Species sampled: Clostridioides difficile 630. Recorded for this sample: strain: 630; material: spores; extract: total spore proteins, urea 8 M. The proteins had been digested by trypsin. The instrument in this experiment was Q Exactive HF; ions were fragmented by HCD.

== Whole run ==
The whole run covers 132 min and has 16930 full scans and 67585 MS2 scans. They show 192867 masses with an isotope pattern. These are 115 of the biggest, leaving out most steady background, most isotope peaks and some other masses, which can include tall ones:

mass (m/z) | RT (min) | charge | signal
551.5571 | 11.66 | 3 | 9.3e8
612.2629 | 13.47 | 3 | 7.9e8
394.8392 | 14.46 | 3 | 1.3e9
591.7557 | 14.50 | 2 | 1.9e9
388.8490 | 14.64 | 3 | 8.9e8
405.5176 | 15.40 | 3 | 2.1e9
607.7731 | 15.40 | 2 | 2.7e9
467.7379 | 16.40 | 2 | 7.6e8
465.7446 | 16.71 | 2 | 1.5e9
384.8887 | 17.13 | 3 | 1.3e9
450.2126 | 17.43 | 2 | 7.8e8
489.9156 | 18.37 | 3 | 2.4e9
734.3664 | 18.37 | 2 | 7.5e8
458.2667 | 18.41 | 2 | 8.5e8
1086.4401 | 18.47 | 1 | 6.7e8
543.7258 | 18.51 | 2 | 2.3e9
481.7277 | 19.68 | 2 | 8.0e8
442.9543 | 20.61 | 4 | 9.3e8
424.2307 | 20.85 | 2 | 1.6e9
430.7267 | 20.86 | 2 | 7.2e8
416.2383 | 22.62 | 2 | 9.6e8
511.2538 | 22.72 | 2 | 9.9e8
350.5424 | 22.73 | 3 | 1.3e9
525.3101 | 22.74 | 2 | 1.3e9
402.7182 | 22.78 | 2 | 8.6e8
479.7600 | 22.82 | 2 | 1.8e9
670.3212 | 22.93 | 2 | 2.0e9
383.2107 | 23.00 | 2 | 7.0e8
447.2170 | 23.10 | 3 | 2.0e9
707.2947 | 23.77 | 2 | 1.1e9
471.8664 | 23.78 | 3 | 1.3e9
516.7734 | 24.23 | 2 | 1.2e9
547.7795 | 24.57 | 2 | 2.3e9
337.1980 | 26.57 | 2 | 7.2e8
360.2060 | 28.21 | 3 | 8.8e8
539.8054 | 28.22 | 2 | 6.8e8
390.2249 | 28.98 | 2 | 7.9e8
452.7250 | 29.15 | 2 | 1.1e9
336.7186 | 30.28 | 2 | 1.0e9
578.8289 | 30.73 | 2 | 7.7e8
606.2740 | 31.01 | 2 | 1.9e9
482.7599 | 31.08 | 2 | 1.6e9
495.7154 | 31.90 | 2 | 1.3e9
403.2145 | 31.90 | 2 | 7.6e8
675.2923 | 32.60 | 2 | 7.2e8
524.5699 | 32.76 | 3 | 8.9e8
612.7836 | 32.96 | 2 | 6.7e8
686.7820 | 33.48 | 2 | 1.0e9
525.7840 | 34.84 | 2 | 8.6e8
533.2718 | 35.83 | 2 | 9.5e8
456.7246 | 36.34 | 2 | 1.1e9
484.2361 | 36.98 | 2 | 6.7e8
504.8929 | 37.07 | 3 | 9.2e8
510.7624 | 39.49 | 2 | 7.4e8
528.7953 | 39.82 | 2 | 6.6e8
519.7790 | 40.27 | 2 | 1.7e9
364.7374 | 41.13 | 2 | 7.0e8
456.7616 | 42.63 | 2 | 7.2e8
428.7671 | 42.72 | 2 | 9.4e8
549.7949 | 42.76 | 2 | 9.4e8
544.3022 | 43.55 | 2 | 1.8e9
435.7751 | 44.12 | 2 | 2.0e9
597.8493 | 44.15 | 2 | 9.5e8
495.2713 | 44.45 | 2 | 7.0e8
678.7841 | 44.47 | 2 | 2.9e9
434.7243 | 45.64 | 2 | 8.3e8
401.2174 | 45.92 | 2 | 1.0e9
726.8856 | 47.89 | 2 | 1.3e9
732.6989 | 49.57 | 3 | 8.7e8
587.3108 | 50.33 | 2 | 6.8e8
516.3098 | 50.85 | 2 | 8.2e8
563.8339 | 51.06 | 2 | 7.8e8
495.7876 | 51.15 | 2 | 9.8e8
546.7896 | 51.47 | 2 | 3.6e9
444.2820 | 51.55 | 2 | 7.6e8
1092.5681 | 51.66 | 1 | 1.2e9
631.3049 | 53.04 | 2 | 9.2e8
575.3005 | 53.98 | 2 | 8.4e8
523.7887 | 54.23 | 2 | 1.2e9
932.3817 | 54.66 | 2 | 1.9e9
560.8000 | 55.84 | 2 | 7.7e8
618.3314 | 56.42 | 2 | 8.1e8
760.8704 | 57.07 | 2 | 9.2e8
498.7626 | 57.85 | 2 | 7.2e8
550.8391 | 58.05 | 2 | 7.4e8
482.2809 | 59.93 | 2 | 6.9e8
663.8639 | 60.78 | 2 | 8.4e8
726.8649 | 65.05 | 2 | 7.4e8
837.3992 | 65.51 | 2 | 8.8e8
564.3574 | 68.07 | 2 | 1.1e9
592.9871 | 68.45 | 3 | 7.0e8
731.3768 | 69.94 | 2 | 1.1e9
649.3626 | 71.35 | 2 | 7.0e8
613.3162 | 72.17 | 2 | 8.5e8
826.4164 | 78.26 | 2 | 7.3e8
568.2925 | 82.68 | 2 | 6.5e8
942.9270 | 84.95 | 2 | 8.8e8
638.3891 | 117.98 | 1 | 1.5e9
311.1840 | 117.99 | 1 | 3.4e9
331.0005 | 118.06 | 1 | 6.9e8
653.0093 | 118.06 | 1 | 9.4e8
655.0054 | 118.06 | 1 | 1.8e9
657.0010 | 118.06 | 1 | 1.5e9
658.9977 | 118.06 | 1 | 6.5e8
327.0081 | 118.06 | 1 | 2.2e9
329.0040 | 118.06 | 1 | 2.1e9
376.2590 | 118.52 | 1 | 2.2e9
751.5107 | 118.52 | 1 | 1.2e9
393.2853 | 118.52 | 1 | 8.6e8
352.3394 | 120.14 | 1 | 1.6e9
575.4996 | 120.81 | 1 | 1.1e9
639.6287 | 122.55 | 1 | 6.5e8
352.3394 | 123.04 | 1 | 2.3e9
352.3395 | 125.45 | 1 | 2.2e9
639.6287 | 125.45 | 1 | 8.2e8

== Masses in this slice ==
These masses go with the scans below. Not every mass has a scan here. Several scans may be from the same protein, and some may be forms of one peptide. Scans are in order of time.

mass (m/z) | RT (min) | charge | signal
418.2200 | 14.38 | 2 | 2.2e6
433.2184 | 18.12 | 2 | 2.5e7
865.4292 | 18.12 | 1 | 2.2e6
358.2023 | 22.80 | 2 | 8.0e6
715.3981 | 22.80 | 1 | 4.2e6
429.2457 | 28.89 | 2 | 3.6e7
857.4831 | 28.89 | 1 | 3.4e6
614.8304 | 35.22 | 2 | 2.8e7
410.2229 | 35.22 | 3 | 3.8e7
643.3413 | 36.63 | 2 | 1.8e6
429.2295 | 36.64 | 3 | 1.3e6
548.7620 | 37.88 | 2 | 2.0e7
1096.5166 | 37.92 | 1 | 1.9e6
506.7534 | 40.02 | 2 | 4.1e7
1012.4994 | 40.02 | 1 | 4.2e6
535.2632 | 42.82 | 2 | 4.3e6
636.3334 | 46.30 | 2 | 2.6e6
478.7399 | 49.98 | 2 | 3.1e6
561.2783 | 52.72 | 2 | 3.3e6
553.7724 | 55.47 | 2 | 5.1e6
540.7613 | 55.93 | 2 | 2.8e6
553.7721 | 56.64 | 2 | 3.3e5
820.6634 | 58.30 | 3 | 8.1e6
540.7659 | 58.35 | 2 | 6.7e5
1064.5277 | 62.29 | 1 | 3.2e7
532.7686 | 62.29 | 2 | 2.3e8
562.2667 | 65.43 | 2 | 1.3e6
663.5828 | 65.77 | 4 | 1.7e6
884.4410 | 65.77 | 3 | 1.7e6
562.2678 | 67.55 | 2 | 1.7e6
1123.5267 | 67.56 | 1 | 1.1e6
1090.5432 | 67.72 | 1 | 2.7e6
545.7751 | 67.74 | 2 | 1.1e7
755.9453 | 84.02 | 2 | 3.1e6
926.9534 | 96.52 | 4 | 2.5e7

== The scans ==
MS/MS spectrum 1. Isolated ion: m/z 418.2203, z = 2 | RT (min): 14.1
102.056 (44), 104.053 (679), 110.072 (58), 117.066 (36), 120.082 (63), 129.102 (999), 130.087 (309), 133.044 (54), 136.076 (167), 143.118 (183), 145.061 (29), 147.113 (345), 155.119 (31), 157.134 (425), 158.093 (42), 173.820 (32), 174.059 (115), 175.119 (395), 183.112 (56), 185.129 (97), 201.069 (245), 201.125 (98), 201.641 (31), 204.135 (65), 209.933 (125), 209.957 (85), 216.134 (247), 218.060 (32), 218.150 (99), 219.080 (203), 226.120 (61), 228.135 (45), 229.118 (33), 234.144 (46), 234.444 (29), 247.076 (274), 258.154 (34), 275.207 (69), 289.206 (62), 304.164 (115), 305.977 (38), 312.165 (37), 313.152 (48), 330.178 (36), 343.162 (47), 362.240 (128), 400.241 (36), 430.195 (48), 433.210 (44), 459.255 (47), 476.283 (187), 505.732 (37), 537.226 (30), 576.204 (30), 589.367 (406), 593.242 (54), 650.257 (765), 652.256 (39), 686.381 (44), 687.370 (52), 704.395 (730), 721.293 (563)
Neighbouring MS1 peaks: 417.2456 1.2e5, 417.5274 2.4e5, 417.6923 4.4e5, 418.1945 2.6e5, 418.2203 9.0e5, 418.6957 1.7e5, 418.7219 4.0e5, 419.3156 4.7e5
ID: MDLNSKK - confident, 99%
Annotation: y1 (147.113), y2 (275.207), y3 (362.240), y4 (476.283), y5 (589.367), y6 (704.395), b2 (247.076), y1-H2O (129.102), y1-NH3 (130.087), y4-NH3 (459.255), y6-H2O (686.381), y6-NH3 (687.370), a2 (219.080), internal NSK-H2O (312.165), internal NSK (330.178), internal DLN (343.162), internal DLNS (430.195), imm(M) (104.053)

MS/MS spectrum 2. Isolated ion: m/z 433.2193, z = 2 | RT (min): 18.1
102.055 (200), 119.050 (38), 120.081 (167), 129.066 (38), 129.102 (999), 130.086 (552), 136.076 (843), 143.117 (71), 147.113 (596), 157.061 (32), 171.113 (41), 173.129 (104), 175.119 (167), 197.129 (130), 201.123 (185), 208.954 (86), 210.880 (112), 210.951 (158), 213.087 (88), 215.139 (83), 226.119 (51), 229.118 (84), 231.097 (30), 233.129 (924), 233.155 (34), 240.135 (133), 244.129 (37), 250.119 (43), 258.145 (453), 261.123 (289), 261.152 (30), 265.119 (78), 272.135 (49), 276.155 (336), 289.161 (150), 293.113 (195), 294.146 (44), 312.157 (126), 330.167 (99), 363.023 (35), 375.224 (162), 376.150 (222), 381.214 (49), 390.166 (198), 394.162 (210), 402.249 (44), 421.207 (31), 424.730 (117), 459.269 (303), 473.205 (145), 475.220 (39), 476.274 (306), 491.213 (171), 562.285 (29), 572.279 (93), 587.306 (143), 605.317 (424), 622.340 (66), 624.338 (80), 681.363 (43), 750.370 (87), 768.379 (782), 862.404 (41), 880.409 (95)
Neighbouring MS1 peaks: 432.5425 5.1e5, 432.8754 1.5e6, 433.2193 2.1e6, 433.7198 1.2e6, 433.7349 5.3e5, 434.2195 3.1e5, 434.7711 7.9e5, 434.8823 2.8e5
ID: PYETVEK - confident, 99%
Annotation: y1 (147.113), y2 (276.155), y3 (375.224), y4 (476.274), y5 (605.317), y6 (768.379), b2 (261.123), b3 (390.166), b4 (491.213), y1-H2O (129.102), y1-NH3 (130.086), y2-H2O (258.145), y5-H2O (587.306), y6-H2O (750.370), b4-H2O (473.205), a2 (233.129), internal TV-CO (173.129), internal TV (201.123), internal ET-H2O (213.087), internal VE (229.118), internal ET (231.097), internal YE-CO (265.119), internal YE (293.113), internal ETV-H2O (312.157), internal ETV (330.167), internal YET-H2O (376.150), internal YET (394.162), imm(E) (102.055), imm(Y) (136.076)

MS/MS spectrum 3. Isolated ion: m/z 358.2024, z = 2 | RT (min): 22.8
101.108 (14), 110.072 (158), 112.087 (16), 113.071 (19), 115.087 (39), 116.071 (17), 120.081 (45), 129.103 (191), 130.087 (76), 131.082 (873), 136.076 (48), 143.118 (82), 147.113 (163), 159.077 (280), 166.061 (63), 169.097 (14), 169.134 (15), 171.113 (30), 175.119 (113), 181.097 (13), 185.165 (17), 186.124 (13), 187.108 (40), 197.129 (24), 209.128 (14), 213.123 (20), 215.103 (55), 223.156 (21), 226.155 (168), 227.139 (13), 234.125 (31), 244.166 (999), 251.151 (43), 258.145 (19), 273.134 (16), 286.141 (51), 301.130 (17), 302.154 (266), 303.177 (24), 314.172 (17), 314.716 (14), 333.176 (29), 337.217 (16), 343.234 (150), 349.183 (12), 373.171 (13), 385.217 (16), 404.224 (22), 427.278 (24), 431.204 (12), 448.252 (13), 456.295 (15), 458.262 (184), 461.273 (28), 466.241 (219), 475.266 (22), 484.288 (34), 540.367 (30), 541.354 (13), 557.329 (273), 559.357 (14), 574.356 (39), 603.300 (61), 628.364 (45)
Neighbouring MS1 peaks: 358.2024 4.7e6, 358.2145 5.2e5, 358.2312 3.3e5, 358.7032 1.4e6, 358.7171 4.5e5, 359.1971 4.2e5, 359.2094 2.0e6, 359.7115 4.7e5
ID: SAVDVPK - confident, 99%
Annotation: y1 (147.113), y2 (244.166), y3 (343.234), y4 (458.262), y5 (557.329), y6 (628.364), b2 (159.077), b3 (258.145), b4 (373.171), y1-H2O (129.103), y1-NH3 (130.087), y2-H2O (226.155), y2-NH3 (227.139), a2 (131.082), internal AV-CO (143.118), internal VP-CO (169.134), internal AV (171.113), internal VD-CO (187.108), internal VP (197.129), internal VD (215.103), internal AVD (286.141), internal VDV (314.172), imm(K) (101.108)

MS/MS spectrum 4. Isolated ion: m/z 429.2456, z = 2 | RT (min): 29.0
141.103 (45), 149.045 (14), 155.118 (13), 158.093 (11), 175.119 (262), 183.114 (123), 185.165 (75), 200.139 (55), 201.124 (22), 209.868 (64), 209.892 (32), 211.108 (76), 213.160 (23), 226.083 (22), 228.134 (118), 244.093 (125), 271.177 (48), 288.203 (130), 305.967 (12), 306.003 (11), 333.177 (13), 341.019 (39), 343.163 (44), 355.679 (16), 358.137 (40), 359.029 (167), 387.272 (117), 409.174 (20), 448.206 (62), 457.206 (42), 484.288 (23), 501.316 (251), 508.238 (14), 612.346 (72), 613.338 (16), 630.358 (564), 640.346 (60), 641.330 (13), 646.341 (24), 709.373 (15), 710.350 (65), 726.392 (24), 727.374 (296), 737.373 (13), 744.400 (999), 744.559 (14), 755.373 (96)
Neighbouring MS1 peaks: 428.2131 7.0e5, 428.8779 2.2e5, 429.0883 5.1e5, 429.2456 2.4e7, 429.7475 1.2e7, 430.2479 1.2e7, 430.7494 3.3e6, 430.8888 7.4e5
ID: INENVIR - confident, 99%
Annotation: y1 (175.119), y2 (288.203), y3 (387.272), y4 (501.316), y5 (630.358), y6 (744.400), b2 (228.134), y1-NH3 (158.093), y2-NH3 (271.177), y4-NH3 (484.288), y5-H2O (612.346), y5-NH3 (613.338), y6-H2O (726.392), y6-NH3 (727.374), b2-NH3 (211.108), a2 (200.139), internal VI-CO (185.165), internal VI (213.160), internal NE-H2O (226.083), internal NE (244.093), internal ENV (343.163), internal NEN (358.137), internal NENV (457.206)

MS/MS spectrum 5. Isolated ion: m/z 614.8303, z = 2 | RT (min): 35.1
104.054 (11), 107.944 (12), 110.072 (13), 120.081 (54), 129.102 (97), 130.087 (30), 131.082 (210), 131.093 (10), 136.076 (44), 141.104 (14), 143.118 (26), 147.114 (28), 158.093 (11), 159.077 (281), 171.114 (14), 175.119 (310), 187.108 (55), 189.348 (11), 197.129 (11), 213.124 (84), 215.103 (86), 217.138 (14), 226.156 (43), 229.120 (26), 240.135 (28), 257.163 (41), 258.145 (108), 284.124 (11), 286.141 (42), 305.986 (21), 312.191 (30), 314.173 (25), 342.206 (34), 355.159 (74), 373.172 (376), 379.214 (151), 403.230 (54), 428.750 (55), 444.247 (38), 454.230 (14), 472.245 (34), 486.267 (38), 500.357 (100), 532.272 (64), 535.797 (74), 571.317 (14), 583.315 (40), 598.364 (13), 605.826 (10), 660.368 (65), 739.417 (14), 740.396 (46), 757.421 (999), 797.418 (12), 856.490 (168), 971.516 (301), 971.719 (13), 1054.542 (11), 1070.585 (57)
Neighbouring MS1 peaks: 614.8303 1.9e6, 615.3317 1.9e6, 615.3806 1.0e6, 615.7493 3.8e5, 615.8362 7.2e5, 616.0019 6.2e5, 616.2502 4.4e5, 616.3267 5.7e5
Relative to scan 3, this peptide measures about 513.26 Da heavier. Recurring here: scan 3's b2, b3 and b4. Shifted by that mass: scan 3's y1 to 660.368 (y5 here), y2 to 757.421 (y6 here), y3 to 856.490 (y7 here), y4 to 971.516 (y8 here), y5 to 1070.585 (y9 here).
ID: SAVDVPKEIDR - confident, 99%
Annotation: y1 (175.119), y3 (403.230), y4 (532.272), y5 (660.368), y6 (757.421), y6++ (379.214), y7 (856.490), y7++ (428.750), y8 (971.516), y8++ (486.267), y9 (1070.585), y9++ (535.797), y10++ (571.317), b2 (159.077), b3 (258.145), b4 (373.172), b5 (472.245), b10 (1054.542), y1-NH3 (158.093), y6-H2O (739.417), y6-NH3 (740.396), b3-H2O (240.135), b4-H2O (355.159), b5-H2O (454.230), a2 (131.082), a5 (444.247), precursor-H2O++ (605.826), internal AV-CO (143.118), internal AV (171.114), internal VD-CO (187.108), internal VP (197.129), internal VD (215.103), internal PK (226.156), internal ID (229.120), internal AVD (286.141), internal VDV (314.173)

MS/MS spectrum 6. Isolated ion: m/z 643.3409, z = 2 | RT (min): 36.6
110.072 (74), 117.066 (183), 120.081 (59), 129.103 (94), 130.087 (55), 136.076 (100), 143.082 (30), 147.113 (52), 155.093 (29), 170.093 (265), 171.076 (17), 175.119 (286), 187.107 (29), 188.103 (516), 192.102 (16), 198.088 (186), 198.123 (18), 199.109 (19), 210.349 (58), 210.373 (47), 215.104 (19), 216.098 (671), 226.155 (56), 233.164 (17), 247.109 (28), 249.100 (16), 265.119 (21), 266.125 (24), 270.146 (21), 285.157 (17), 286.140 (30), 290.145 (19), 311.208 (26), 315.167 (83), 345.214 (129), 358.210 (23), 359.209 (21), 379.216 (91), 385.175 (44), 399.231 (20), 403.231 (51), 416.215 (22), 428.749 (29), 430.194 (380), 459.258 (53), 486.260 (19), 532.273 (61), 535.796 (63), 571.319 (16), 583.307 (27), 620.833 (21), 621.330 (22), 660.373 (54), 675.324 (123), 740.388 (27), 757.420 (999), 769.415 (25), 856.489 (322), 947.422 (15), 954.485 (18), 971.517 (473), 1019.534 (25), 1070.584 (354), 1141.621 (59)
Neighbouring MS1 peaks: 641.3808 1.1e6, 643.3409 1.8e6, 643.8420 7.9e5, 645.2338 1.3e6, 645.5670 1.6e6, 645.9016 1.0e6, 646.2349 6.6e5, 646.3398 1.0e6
Relative to scan 5, the neutral mass is about 57.02 Da heavier. The peaks in common include scan 5's y6++, y7, y7++, y8, y8++, y9, y9++ and y10++. Shifted by that mass: that scan's b2 to 216.098, b3 to 315.167, b4 to 430.194.
ID: [+57.0215]-SAVDVPKEIDR - probable, 85%; or other - unlikely, 15%
Annotation: y1 (175.119), y2 (290.145), y3 (403.231), y4 (532.273), y5 (660.373), y6 (757.420), y6++ (379.216), y7 (856.489), y7++ (428.749), y8 (971.517), y8++ (486.260), y9 (1070.584), y9++ (535.796), y10 (1141.621), y10++ (571.319), b2 (216.098), b3 (315.167), b4 (430.194), y6-NH3 (740.388), y8-NH3 (954.485), b2-H2O (198.088), a1 (117.066), a2 (188.103), internal VD-CO (187.107), internal VD (215.104), internal PK (226.155), internal AVD (286.140), internal PKEID (583.307)

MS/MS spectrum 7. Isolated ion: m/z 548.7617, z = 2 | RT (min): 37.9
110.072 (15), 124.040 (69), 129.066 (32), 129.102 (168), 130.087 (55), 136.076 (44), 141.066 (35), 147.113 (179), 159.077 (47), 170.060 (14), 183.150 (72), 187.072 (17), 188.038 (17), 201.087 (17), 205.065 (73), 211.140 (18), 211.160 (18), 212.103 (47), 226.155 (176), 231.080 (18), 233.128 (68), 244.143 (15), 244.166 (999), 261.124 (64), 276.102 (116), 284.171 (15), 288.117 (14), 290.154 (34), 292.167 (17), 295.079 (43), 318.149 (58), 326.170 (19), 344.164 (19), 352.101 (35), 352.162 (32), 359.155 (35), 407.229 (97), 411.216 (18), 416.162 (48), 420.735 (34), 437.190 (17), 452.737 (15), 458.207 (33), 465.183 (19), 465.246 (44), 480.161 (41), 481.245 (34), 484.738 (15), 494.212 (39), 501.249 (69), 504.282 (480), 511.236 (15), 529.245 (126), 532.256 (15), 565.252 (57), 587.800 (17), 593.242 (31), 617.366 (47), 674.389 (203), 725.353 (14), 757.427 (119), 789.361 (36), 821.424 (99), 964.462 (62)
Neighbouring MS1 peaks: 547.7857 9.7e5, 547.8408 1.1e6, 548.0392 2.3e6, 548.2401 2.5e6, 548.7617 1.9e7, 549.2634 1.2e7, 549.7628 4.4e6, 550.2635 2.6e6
ID: AGM[+15.9949]M[+15.9949]GIPYPK - confident, 99%
Annotation: y1 (147.113), y2 (244.166), y3 (407.229), y4 (504.282), y5 (617.366), y6 (674.389), y7 (821.424), y7++ (411.216), y8++ (484.738), b2 (129.066), b3 (276.102), b5 (480.161), b6 (593.242), y1-H2O (129.102), y1-NH3 (130.087), y2-H2O (226.155), y7-CH4SO (757.427), y8-CH4SO++ (452.737), b3-CH4SO (212.103), b5-CH4SO (416.162), b6-CH4SO (529.245), b8-CH4SO (789.361), a6 (565.252), internal GM[+15.9949] (205.065), internal PY-CO (233.128), internal PY (261.124), internal M[+15.9949]M[+15.9949] (295.079), internal M[+15.9949]GI (318.149), internal GM[+15.9949]M[+15.9949] (352.101), internal M[+15.9949]M[+15.9949]GI (465.183), imm(Y) (136.076)

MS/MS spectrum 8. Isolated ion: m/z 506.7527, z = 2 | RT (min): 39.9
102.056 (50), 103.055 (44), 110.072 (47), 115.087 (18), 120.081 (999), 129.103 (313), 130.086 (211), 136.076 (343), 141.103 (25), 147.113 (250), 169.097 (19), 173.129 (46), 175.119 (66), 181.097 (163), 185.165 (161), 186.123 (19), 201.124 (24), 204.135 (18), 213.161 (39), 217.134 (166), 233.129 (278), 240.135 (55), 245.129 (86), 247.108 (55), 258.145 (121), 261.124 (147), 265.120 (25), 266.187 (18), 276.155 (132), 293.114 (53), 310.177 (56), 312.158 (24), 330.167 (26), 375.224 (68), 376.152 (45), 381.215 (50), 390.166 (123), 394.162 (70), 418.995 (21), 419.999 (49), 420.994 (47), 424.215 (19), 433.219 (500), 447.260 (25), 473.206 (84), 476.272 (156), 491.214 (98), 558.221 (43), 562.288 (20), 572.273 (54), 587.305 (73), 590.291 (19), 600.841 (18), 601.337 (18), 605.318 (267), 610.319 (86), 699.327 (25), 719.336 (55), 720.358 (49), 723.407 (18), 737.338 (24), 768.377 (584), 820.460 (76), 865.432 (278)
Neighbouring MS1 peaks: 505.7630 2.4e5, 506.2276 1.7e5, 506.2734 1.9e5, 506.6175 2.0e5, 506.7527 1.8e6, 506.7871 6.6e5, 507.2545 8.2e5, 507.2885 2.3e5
Relative to scan 2, this peptide measures about 147.07 Da heavier. Recurring here: that scan's y1, y2, y3, y4, y5 and y6.
ID: FPYETVEK - confident, 99%
Annotation: y1 (147.113), y2 (276.155), y3 (375.224), y4 (476.272), y5 (605.318), y6 (768.377), y7 (865.432), y7++ (433.219), b2 (245.129), y1-H2O (129.103), y1-NH3 (130.086), y2-H2O (258.145), y5-H2O (587.305), y7-H2O++ (424.215), b6-H2O (719.336), a2 (217.134), internal TV-CO (173.129), internal TV (201.124), internal PY-CO (233.129), internal PY (261.124), internal YE-CO (265.120), internal YE (293.114), internal ETV-H2O (312.158), internal ETV (330.167), internal YET-H2O (376.152), internal PYE (390.166), internal YET (394.162), internal PYET (491.214), imm(E) (102.056), imm(F) (120.081), imm(Y) (136.076)

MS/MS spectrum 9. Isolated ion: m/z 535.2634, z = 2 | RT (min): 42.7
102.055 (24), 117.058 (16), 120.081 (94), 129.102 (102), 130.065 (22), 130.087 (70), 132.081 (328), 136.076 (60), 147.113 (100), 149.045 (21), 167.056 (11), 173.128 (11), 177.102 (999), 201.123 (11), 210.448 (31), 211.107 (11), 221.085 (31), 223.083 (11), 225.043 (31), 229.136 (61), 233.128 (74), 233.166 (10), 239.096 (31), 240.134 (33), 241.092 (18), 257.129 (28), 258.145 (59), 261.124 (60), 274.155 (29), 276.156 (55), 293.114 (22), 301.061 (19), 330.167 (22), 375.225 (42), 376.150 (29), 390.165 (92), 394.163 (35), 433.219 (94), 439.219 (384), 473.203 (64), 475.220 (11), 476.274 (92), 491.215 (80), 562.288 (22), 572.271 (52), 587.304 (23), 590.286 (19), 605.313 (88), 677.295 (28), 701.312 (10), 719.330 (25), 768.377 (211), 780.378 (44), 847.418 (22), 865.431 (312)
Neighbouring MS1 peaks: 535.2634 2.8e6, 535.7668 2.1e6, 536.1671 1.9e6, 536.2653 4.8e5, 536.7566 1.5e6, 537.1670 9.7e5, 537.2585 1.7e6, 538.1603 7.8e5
Compared with scan 8, this peptide measures about 57.02 Da heavier. Recurring here: that scan's y1, y2, y3, y4, y5, y6, y7 and y7++.
ID: [+57.0215]-FPYETVEK - probable, 85%; or other - unlikely, 15%
Annotation: y1 (147.113), y2 (276.156), y3 (375.225), y4 (476.274), y5 (605.313), y6 (768.377), y7 (865.431), y7++ (433.219), y1-H2O (129.102), y1-NH3 (130.087), y2-H2O (258.145), y5-H2O (587.304), y7-H2O (847.418), b5-H2O (677.295), a1 (177.102), a2 (274.155), internal TV-CO (173.128), internal TV (201.123), internal PY-CO (233.128), internal PY (261.124), internal YE (293.114), internal ETV (330.167), internal YET-H2O (376.150), internal PYE (390.165), internal YET (394.163), internal PYET (491.215), internal PYETV (590.286), imm(E) (102.055), imm(F) (120.081), imm(Y) (136.076)

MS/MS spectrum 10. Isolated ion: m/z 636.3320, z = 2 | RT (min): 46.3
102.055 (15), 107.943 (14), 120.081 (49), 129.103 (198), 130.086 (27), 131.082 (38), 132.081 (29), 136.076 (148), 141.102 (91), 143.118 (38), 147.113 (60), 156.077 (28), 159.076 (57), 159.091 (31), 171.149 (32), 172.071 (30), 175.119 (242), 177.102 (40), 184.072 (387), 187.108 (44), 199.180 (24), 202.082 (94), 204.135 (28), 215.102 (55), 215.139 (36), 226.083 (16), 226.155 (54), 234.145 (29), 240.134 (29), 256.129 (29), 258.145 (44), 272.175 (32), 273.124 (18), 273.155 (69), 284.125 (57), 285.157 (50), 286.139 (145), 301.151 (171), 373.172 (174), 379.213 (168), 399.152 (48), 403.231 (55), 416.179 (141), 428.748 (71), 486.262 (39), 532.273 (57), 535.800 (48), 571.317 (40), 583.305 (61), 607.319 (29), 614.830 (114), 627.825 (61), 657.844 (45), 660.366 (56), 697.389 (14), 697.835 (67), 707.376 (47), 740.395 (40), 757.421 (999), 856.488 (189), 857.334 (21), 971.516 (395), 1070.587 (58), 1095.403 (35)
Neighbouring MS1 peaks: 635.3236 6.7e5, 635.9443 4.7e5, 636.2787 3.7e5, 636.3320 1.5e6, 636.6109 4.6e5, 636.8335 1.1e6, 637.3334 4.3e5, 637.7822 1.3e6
Relative to scan 6, this peptide measures about 14.02 Da lighter. The peaks in common include scan 6's y6++, y7, y7++, y8, y8++, y9, y9++ and y10++. Moved by the same mass: scan 6's b2 to 202.082, b3 to 301.151, b4 to 416.179.
ID: [+43.0058]-SAVDVPKEIDR - probable, 90%
Annotation: y1 (175.119), y3 (403.231), y4 (532.273), y5 (660.366), y6 (757.421), y6++ (379.213), y7 (856.488), y7++ (428.748), y8 (971.516), y8++ (486.262), y9 (1070.587), y9++ (535.800), y10++ (571.317), b2 (202.082), b3 (301.151), b4 (416.179), b7 (740.395), b2-H2O (184.072), a3 (273.155), precursor-NH3++ (627.825), internal VD-CO (187.108), internal VD (215.102), internal PK (226.155), internal KE-H2O (240.134), internal KE (258.145), internal AVD (286.139), internal PKEID (583.305), imm(E) (102.055)

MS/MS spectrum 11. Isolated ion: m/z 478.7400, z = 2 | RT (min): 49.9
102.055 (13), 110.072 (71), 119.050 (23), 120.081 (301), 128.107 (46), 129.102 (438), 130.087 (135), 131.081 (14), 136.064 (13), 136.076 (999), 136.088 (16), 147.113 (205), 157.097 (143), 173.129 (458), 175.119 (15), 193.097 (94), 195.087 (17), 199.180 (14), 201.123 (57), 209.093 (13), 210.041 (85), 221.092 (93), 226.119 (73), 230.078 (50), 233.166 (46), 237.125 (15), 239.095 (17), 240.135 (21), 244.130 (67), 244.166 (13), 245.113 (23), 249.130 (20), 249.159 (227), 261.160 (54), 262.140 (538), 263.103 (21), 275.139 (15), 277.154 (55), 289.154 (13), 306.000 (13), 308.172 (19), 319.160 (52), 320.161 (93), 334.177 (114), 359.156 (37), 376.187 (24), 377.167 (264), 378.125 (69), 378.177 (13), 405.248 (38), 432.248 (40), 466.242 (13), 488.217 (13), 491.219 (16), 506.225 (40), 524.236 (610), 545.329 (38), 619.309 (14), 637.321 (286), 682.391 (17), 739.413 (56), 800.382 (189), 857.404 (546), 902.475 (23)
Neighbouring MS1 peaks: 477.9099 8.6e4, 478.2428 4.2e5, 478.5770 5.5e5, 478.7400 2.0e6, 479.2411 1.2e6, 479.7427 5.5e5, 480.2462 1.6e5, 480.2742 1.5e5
ID: VGYIFDDK - confident, 99%
Annotation: y1 (147.113), y2 (262.140), y3 (377.167), y4 (524.236), y5 (637.321), y5++ (319.160), y6 (800.382), y7 (857.404), b2 (157.097), b3 (320.161), y1-NH3 (130.087), y2-H2O (244.130), y2-NH3 (245.113), y3-H2O (359.156), y4-H2O (506.225), y5-H2O (619.309), a2 (129.102), internal GY-CO (193.097), internal GY (221.092), internal IF-CO (233.166), internal YI-CO (249.159), internal IF (261.160), internal FD (263.103), internal YI (277.154), internal GYI (334.177), internal IFD (376.187), imm(F) (120.081), imm(Y) (136.076)
Probable co-eluting peptide: SINDTYGHLLGDK (3+, m/z 478.24): b2 (201.123), y4 (432.248), y5 (545.329), y6 (682.391), y7 (739.413), y8 (902.475)

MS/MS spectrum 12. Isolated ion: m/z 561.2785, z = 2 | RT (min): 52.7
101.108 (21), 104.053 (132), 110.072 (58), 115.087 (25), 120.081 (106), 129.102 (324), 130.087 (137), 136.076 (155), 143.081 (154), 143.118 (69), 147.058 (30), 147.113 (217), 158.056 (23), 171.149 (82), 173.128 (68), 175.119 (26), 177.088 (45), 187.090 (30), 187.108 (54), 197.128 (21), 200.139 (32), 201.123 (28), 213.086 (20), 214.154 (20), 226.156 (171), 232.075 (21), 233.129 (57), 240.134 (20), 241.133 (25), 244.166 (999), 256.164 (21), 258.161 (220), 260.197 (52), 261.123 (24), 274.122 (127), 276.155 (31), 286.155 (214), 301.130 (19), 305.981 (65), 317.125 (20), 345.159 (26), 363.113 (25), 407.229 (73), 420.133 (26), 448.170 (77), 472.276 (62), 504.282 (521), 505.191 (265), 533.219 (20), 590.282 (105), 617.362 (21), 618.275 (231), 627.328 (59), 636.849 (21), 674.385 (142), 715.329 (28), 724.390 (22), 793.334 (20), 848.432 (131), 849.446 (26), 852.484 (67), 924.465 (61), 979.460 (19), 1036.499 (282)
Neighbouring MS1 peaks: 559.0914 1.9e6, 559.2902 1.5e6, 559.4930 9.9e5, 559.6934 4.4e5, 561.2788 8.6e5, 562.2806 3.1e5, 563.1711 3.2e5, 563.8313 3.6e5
Relative to scan 7, the neutral mass is about 25.03 Da heavier. Shared peaks include that scan's y1, y2, y3, y4, y5 and y6. Shifted by that mass: scan 7's b5 to 505.191, b6 to 618.275.
ID: [+57.0215]-AGMMGIPYPK - likely, 70%; or other - unlikely, 30%
Annotation: y1 (147.113), y2 (244.166), y3 (407.229), y4 (504.282), y5 (617.362), y6 (674.385), b3 (317.125), b4 (448.170), b5 (505.191), b6 (618.275), b7 (715.329), y1-H2O (129.102), y1-NH3 (130.087), y2-H2O (226.156), a6 (590.282), internal PY-CO (233.129), internal PY (261.123), imm(K) (101.108), imm(M) (104.053), imm(Y) (136.076)

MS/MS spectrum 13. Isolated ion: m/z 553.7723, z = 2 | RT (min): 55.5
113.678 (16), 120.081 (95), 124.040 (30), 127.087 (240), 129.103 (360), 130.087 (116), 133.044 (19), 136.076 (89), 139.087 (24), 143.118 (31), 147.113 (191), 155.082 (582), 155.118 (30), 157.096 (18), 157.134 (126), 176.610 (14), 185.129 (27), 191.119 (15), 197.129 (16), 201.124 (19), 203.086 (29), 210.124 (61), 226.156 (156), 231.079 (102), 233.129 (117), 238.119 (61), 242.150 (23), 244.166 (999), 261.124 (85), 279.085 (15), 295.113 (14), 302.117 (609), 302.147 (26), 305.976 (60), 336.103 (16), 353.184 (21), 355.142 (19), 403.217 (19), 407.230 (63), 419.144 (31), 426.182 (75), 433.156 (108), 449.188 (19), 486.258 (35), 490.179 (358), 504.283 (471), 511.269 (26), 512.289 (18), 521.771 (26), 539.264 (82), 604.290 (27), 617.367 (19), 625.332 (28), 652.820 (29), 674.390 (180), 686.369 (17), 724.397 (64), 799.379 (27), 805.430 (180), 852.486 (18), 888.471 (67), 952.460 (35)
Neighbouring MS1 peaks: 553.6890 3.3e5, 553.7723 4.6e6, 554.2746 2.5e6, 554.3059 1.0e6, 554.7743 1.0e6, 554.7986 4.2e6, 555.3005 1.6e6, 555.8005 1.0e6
Against scan 7, the neutral mass is about 10.02 Da heavier. The peaks in common include that scan's y1, y2, y3, y4, y5 and y6. Moved by the same mass: that scan's b5 to 490.179.
ID: [+26.0157]-AGM[+15.9949]MGIPYPK - probable, 90%
Annotation: y1 (147.113), y2 (244.166), y3 (407.230), y4 (504.283), y5 (617.367), y6 (674.390), y7 (805.430), y7++ (403.217), y8 (952.460), b2 (155.082), b3 (302.117), b4 (433.156), b5 (490.179), y1-H2O (129.103), y1-NH3 (130.087), y2-H2O (226.156), y8-CH4SO (888.471), b3-CH4SO (238.119), b5-CH4SO (426.182), b6-CH4SO (539.264), b8-CH4SO (799.379), a2 (127.087), precursor-CH4SO++ (521.771), internal PY-CO (233.129), internal PY (261.124), internal M[+15.9949]M (279.085), internal GM[+15.9949]M (336.103), internal M[+15.9949]MGI (449.188), imm(Y) (136.076)

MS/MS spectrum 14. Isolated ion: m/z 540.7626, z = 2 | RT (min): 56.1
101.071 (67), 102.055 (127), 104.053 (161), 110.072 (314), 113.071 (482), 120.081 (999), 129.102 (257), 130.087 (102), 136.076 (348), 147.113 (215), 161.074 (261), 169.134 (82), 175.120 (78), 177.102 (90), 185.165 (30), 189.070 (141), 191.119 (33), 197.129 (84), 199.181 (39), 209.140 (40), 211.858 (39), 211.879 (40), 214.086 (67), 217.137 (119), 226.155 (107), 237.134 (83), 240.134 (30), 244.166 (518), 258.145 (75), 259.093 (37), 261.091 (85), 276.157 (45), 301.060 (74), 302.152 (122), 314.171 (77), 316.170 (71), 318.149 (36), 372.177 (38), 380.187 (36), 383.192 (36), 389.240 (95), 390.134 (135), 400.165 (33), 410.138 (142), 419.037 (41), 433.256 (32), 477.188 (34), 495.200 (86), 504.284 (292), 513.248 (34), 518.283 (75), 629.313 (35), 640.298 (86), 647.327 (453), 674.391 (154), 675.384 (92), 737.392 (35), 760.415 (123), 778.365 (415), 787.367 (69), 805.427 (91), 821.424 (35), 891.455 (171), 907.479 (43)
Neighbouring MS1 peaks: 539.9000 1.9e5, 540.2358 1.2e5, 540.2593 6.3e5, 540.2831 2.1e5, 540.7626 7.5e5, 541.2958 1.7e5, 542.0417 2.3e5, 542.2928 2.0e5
Relative to scan 7, this peptide measures about 16.00 Da lighter. The peaks in common include that scan's y1, y2, y4, y6 and y7.
ID: AGMM[+15.9949]GIPYPK - likely, 65%; or AGM[+15.9949]MGIPYPK - unlikely, 30%
The site of the modification is ambiguous.
Annotation (first sequence): y1 (147.113), y2 (244.166), y4 (504.284), y6 (674.391), y7 (821.424), y1-H2O (129.102), y1-NH3 (130.087), y2-H2O (226.155), b5-CH4SO (400.165), b6-CH4SO (513.248), a2 (101.071), internal M[+15.9949]GI (318.149), imm(M) (104.053), imm(Y) (136.076)

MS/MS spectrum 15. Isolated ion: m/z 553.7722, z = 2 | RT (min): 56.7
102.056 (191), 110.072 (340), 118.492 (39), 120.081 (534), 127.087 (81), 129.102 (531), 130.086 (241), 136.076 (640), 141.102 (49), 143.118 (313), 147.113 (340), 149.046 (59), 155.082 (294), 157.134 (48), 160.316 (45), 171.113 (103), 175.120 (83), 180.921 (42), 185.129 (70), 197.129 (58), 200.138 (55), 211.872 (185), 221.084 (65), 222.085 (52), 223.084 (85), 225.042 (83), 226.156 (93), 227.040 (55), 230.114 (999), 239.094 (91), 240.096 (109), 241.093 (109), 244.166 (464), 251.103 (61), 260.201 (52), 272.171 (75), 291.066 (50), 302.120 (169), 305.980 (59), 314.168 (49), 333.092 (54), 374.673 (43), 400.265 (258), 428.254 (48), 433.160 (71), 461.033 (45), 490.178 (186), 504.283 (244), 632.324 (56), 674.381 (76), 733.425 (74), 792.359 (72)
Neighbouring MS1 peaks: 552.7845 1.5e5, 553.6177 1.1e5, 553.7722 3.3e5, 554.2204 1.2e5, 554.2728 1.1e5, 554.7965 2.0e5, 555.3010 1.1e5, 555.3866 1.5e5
Same precursor as scan 13. The peaks in common include scan 13's b2, b3, b4, b5, y1, y2, y4 and y6.
ID: [+26.0157]-AGM[+15.9949]MGIPYPK - likely, 80%; or [+26.0157]-AGMM[+15.9949]GIPYPK - unlikely, 5%
The site of the modification is ambiguous.
Annotation (first sequence): y1 (147.113), y2 (244.166), y4 (504.283), y6 (674.381), b2 (155.082), b3 (302.120), b4 (433.160), b5 (490.178), y1-H2O (129.102), y1-NH3 (130.086), y2-H2O (226.156), a2 (127.087), imm(Y) (136.076)

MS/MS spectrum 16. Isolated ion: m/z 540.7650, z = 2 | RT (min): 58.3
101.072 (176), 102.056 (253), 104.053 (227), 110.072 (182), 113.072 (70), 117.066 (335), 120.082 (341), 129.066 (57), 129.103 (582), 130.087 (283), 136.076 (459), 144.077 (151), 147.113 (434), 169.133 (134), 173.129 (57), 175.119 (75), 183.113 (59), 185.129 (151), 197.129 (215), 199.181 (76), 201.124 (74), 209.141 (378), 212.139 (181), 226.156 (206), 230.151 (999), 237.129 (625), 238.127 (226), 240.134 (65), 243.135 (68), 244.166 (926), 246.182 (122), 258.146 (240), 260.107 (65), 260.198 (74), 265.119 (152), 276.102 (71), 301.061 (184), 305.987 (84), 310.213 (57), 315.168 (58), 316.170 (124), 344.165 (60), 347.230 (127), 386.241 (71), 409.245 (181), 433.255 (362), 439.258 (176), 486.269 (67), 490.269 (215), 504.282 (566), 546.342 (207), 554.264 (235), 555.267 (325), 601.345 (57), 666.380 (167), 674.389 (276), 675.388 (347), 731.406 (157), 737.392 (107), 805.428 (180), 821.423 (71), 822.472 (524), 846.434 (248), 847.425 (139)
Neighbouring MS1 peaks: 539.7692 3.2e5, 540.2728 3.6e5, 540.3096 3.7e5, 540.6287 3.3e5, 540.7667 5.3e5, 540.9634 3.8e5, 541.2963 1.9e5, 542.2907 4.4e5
Against scan 7, the neutral mass is about 15.99 Da lighter. Shared peaks include that scan's b2, y1, y2, y4, y6 and y7. Moved by the same mass: scan 7's b3 to 260.107.
ID: AGMM[+15.9949]GIPYPK - possible, 60%; or AGM[+15.9949]MGIPYPK - possible, 40%
The site of the modification is ambiguous.
Annotation (first sequence): y1 (147.113), y2 (244.166), y4 (504.282), y6 (674.389), y7 (821.423), b2 (129.066), b3 (260.107), y1-H2O (129.103), y1-NH3 (130.087), y2-H2O (226.156), y4-H2O (486.269), a2 (101.072), imm(M) (104.053), imm(Y) (136.076)
Probable co-eluting peptide: HVPVIEVDGNNVTVK (3+, m/z 540.63): y2 (246.182), y3 (347.230), b4 (433.255), b5 (546.342), b6 (675.388), y7 (731.406), y8 (846.434)

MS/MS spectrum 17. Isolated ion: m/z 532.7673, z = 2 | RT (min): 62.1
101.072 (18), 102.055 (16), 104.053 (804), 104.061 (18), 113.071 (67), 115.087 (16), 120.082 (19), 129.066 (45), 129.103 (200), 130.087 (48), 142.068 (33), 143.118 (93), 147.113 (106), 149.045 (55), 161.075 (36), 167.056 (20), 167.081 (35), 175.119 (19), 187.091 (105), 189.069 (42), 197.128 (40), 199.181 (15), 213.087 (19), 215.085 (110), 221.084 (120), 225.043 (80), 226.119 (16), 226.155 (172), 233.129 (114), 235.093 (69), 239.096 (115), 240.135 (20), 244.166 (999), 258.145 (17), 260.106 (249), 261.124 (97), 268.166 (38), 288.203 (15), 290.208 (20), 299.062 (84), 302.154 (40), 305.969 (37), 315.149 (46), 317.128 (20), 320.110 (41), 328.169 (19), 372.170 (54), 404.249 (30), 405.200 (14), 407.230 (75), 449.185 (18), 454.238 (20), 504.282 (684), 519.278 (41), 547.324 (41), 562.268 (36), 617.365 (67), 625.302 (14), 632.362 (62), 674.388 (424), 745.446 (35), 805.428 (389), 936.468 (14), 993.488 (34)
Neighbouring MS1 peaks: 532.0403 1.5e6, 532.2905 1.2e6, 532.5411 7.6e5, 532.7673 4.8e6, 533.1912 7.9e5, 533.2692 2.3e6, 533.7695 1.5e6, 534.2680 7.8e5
Against scan 7, the neutral mass is about 31.99 Da lighter. Shared peaks include that scan's b2, y1, y2, y3, y4, y5 and y6.
ID: AGMMGIPYPK - confident, 99%
Annotation: y1 (147.113), y2 (244.166), y3 (407.230), y4 (504.282), y5 (617.365), y6 (674.388), y7 (805.428), y8 (936.468), y9 (993.488), b2 (129.066), b3 (260.106), y1-H2O (129.103), y1-NH3 (130.087), y2-H2O (226.155), a2 (101.072), internal GM-CO (161.075), internal GM (189.069), internal PY-CO (233.129), internal PY (261.124), internal GIP (268.166), internal MGI (302.154), internal GMM (320.110), imm(M) (104.053)

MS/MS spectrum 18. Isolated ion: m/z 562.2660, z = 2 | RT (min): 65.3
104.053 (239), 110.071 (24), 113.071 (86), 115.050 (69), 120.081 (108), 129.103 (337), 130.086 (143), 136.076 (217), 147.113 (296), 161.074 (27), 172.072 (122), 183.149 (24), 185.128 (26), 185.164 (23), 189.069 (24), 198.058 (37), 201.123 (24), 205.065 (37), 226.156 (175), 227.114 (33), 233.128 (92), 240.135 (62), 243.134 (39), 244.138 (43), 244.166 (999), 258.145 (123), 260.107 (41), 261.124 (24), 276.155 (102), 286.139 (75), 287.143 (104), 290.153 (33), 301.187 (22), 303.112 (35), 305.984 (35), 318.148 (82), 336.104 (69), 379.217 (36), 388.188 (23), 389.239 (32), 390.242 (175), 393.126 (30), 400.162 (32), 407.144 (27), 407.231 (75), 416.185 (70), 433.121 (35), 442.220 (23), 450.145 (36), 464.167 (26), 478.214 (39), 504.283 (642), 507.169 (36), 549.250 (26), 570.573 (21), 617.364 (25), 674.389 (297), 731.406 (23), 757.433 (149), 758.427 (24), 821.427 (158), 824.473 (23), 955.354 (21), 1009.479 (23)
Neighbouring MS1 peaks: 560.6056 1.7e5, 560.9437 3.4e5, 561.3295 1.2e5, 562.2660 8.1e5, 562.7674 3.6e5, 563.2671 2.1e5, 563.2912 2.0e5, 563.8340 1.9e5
Compared with scan 7, the neutral mass is about 27.01 Da heavier. Recurring here: that scan's y1, y2, y3, y4, y5, y6 and y7. Shifted by that mass: scan 7's b3 to 303.112, b5 to 507.169.
ID: [+43.0058]-AGMM[+15.9949]GIPYPK - probable, 85%; or other - unlikely, 15%
Annotation: y1 (147.113), y2 (244.166), y3 (407.231), y4 (504.283), y5 (617.364), y6 (674.389), y7 (821.427), y9 (1009.479), b1 (115.050), b2 (172.072), b3 (303.112), b4 (450.145), b5 (507.169), y1-H2O (129.103), y1-NH3 (130.086), y2-H2O (226.156), internal GM-CO (161.074), internal GM (189.069), internal M[+15.9949]G (205.065), internal PY-CO (233.128), internal PY (261.124), internal M[+15.9949]GI (318.148), internal GMM[+15.9949] (336.104), internal GMM[+15.9949]G (393.126), imm(M) (104.053), imm(Y) (136.076)

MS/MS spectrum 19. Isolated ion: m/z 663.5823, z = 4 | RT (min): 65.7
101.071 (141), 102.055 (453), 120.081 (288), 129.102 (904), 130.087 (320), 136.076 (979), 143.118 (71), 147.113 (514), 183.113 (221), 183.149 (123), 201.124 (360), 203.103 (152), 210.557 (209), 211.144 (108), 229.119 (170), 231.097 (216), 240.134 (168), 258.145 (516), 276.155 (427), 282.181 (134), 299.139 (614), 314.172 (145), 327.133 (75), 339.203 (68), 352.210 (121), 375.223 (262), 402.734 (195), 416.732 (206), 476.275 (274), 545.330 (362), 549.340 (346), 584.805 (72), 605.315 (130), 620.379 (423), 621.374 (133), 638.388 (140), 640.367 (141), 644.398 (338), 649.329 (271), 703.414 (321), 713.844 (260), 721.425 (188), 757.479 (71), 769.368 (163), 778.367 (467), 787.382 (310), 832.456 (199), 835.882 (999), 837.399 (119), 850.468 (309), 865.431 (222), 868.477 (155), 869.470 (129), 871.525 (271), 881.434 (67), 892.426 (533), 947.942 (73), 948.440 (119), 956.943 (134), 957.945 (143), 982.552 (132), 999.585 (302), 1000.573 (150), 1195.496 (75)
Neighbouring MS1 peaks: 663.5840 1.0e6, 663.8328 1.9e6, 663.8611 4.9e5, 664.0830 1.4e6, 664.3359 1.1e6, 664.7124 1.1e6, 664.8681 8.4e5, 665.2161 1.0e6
Relative to scan 9, the neutral mass is about 1581.79 Da heavier. The peaks in common include scan 9's y1, y2, y3, y4, y5 and y7.
ID: EVKPLATELDEEERFPYETVEK - confident, 99%
Annotation: y1 (147.113), y2 (276.155), y3 (375.223), y4 (476.275), y5 (605.315), y7 (865.431), y9++ (584.805), y10++ (649.329), y11++ (713.844), y12++ (778.367), y13++ (835.882), y14++ (892.426), y15++ (956.943), b2 (229.119), b6 (638.388), b8 (868.477), y1-H2O (129.102), y1-NH3 (130.087), y2-H2O (258.145), y12-H2O++ (769.368), y15-H2O++ (947.942), y15-NH3++ (948.440), b3-H2O (339.203), b5-H2O (549.340), b6-H2O (620.379), b7-H2O (721.425), b8-H2O (850.468), a1 (102.055), a2 (201.124), internal PL-CO (183.149), internal TE-CO (203.103), internal PL (211.144), internal TE (231.097), internal PLA (282.181), imm(F) (120.081), imm(Y) (136.076)

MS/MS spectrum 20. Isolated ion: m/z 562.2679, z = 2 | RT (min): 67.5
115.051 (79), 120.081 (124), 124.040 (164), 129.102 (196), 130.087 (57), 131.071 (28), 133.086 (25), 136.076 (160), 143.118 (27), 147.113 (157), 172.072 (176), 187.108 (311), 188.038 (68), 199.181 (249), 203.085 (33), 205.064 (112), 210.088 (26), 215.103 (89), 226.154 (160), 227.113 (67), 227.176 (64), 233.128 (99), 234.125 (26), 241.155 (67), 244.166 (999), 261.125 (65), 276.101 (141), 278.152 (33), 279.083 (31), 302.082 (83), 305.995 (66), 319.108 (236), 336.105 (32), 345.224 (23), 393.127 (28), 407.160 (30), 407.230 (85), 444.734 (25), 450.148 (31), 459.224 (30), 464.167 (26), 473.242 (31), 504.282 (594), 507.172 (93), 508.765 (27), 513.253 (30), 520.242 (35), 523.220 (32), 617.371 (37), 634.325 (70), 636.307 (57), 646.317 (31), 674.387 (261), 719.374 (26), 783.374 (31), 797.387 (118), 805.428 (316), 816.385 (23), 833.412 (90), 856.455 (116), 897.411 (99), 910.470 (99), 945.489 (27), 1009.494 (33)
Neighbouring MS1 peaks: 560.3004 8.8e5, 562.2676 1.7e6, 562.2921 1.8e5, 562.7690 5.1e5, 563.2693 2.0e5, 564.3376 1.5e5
The same precursor as scan 18, but 2 min later. A modification may sit on another residue here, which would move the fragments between the two sites. The peaks in common include scan 18's b5, y1, y2, y3, y4, y5, y6 and y9.
ID: [+43.0058]-AGM[+15.9949]MGIPYPK - probable, 90%
Annotation: y1 (147.113), y2 (244.166), y3 (407.230), y4 (504.282), y5 (617.371), y6 (674.387), y7 (805.428), y9 (1009.494), b1 (115.051), b2 (172.072), b3 (319.108), b4 (450.148), b5 (507.172), y1-H2O (129.102), y1-NH3 (130.087), y2-H2O (226.154), y9-CH4SO (945.489), internal GM[+15.9949] (205.064), internal PY-CO (233.128), internal PY (261.125), internal M[+15.9949]M (279.083), internal GM[+15.9949]M (336.105), internal GM[+15.9949]MG (393.127), imm(Y) (136.076)

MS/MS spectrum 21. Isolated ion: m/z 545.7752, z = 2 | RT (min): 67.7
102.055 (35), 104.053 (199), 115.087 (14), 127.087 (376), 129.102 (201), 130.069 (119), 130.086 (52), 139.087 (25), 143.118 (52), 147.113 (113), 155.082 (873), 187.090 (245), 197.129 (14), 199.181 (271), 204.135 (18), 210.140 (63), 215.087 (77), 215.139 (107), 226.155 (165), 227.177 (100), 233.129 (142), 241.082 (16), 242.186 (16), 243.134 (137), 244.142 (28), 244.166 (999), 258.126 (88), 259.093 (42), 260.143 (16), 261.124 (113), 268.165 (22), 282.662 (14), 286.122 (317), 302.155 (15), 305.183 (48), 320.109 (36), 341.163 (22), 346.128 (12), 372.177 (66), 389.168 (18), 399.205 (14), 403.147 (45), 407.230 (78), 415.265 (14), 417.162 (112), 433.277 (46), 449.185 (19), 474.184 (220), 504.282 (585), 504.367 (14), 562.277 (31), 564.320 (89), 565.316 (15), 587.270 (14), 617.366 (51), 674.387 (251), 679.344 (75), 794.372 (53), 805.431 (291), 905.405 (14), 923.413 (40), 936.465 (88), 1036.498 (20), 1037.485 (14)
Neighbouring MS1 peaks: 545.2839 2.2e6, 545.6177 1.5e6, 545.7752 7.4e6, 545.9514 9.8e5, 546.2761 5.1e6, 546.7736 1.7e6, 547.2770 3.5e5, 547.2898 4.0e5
Relative to scan 13, this peptide measures about 15.99 Da lighter. Recurring here: that scan's b2, y1, y2, y3, y4, y5, y6 and y7. Shifted by that mass: that scan's b3 to 286.122, b4 to 417.162, b5 to 474.184, y8 to 936.465.
ID: [+26.0157]-AGMMGIPYPK - probable, 90%
Annotation: y1 (147.113), y2 (244.166), y3 (407.230), y4 (504.282), y5 (617.366), y6 (674.387), y7 (805.431), y8 (936.465), b2 (155.082), b3 (286.122), b4 (417.162), b5 (474.184), b6 (587.270), y1-H2O (129.102), y1-NH3 (130.086), y2-H2O (226.155), a2 (127.087), a3 (258.126), a4 (389.168), internal PY-CO (233.129), internal PY (261.124), internal GIP (268.165), internal MGI (302.155), internal GMM (320.109), internal MGIP (399.205), imm(M) (104.053)

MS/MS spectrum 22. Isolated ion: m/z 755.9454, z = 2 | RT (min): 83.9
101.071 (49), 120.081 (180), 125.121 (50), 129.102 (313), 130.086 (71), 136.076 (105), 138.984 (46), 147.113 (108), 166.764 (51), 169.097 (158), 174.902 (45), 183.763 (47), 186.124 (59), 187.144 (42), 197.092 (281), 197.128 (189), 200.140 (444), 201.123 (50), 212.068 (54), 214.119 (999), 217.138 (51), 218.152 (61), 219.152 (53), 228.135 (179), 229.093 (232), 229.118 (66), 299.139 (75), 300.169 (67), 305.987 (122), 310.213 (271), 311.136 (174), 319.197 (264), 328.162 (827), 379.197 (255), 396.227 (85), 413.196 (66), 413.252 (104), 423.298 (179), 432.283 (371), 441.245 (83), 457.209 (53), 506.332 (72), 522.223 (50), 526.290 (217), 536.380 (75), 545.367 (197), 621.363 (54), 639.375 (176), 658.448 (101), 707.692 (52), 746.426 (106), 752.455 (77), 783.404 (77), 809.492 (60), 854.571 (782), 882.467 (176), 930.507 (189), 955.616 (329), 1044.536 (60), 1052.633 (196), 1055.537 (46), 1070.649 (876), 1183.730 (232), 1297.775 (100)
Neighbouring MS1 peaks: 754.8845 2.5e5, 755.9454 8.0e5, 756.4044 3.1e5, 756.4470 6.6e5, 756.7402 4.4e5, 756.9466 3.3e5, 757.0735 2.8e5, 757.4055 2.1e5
ID: VNNIDTPVLILTAK - confident, 99%
Annotation: y1 (147.113), y2 (218.152), y3 (319.197), y4 (432.283), y5 (545.367), y6 (658.448), y8 (854.571), y9 (955.616), y10 (1070.649), y11 (1183.730), y12 (1297.775), b2 (214.119), b3 (328.162), b4 (441.245), y1-H2O (129.102), y1-NH3 (130.086), y2-H2O (200.140), y2-NH3 (201.123), y10-H2O (1052.633), b2-NH3 (197.092), b3-NH3 (311.136), a2 (186.124), a3 (300.169), a4 (413.252), internal PV (197.128), internal NI (228.135), internal NN (229.093), internal ID (229.118), internal PVL (310.213), internal PVLI (423.298), internal PVLIL (536.380)

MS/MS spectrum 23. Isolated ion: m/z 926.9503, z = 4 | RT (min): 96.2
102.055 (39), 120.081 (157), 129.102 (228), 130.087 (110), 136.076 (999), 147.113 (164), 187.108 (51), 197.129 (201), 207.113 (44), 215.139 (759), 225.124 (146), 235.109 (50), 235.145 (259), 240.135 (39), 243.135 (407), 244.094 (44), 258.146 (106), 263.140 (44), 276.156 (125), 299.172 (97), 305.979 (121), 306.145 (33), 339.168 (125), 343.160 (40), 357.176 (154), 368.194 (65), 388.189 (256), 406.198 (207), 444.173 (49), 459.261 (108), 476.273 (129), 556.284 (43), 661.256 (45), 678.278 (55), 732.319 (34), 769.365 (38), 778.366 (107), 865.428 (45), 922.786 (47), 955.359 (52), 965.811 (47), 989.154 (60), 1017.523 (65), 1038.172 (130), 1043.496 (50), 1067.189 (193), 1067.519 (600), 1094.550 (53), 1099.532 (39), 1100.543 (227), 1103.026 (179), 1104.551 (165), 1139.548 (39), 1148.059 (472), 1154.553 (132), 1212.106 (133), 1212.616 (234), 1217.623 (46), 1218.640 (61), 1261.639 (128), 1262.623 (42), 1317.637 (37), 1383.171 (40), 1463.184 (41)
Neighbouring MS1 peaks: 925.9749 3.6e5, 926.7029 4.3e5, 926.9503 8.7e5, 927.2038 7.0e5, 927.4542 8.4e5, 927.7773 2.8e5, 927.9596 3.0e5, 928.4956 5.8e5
ID: ELYVSFAENEVKPLATELDEEERFPYETVEK selected as M+1 - likely, 80%; or ELYVSFAEN[+0.9840]EVKPLATELDEEERFPYETVEK - unlikely, 15%
The 1 Da shift has two readings: isotope or deamidation.
Annotation (first sequence): y1 (147.113), y2 (276.156), y4 (476.273), y7 (865.428), y12++ (778.366), y18++ (1099.532), y19++ (1148.059), y20++ (1212.106), y21++ (1261.639), y23++ (1383.171), y25+++ (989.154), y26+++ (1038.172), y27+++ (1067.189), y29+++ (1154.553), b2 (243.135), b3 (406.198), b18++ (1017.523), b20++ (1139.548), y1-H2O (129.102), y1-NH3 (130.087), y2-H2O (258.146), y12-H2O++ (769.365), y22-NH3++ (1317.637), b2-H2O (225.124), b3-H2O (388.189), a1 (102.055), a2 (215.139), internal VS (187.108), internal SF-CO (207.113), internal SF (235.109), internal YV-CO (235.145), internal EN (244.094), internal YV (263.140), internal SFA (306.145), internal NEV (343.160), internal AENE (444.173), imm(F) (120.081), imm(Y) (136.076), y27+++ 13C (1067.519), y20++ 13C (1212.616)

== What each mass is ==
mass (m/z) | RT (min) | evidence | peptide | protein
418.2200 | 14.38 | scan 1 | MDLNSKK | bcd2
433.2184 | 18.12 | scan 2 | PYETVEK | bcd2
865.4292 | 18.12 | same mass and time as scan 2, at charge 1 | PYETVEK | bcd2
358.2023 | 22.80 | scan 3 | SAVDVPK | rpsF
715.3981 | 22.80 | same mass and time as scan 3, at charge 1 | SAVDVPK | rpsF
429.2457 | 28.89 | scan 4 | INENVIR | rpsF
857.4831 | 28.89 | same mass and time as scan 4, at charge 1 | INENVIR | rpsF
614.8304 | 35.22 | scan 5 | SAVDVPKEIDR | rpsF
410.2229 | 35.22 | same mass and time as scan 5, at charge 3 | SAVDVPKEIDR | rpsF
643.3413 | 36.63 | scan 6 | [+57.0215]-SAVDVPKEIDR | rpsF
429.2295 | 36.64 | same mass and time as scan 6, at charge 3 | [+57.0215]-SAVDVPKEIDR | rpsF
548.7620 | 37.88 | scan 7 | AGM[+15.9949]M[+15.9949]GIPYPK | bcd2
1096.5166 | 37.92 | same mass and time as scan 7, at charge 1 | AGM[+15.9949]M[+15.9949]GIPYPK | bcd2
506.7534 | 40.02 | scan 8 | FPYETVEK | bcd2
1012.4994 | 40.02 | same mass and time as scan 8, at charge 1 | FPYETVEK | bcd2
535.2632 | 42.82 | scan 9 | [+57.0215]-FPYETVEK | bcd2
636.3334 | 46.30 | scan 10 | [+43.0058]-SAVDVPKEIDR | rpsF
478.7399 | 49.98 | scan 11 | VGYIFDDK | Stage 0 sporulation protein A homolog (Q186P5)
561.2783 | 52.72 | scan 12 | [+57.0215]-AGMMGIPYPK (uncertain) | bcd2, if the peptide is right
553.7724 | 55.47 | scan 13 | [+26.0157]-AGM[+15.9949]MGIPYPK | bcd2
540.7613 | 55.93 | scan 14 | AGMM[+15.9949]GIPYPK (site uncertain) | bcd2
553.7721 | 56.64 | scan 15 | [+26.0157]-AGM[+15.9949]MGIPYPK (site uncertain) | bcd2
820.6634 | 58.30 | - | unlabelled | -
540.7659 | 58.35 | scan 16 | AGMM[+15.9949]GIPYPK (site uncertain) | bcd2
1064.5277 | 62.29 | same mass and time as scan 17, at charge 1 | AGMMGIPYPK | bcd2
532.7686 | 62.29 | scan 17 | AGMMGIPYPK | bcd2
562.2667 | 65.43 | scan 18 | [+43.0058]-AGMM[+15.9949]GIPYPK | bcd2
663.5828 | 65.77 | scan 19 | EVKPLATELDEEERFPYETVEK | bcd2
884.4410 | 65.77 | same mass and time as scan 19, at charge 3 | EVKPLATELDEEERFPYETVEK | bcd2
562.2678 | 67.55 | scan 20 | [+43.0058]-AGM[+15.9949]MGIPYPK | bcd2
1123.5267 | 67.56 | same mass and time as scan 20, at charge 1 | [+43.0058]-AGM[+15.9949]MGIPYPK | bcd2
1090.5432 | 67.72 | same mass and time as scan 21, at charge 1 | [+26.0157]-AGMMGIPYPK | bcd2
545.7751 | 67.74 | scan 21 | [+26.0157]-AGMMGIPYPK | bcd2
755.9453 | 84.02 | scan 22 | VNNIDTPVLILTAK | Stage 0 sporulation protein A homolog (Q186P5)
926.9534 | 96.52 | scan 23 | ELYVSFAENEVKPLATELDEEERFPYETVEK selected as M+1 (uncertain) | bcd2

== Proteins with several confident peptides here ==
- Scans 1, 2, 7, 8, 9, 13, 14, 15, 16, 17, 18, 19, 20, 21 and 23: 6 peptides of Butyryl-CoA dehydrogenase (bcd2, Q18AQ1). These scans cover residues 1-7, 13-43 and 47-56 of its 378 residues. Scan 12 may belong here too.
- Scans 3, 4, 5, 6 and 10: 3 peptides of Small ribosomal subunit protein bS6 (rpsF, Q181R5). These scans cover residues 66-76 and 80-86 of its 92 residues.
- Scans 11 and 22: 2 peptides of Stage 0 sporulation protein A homolog (CD630_16880, Q186P5). These scans cover residues 67-80 and 216-223 of its 223 residues.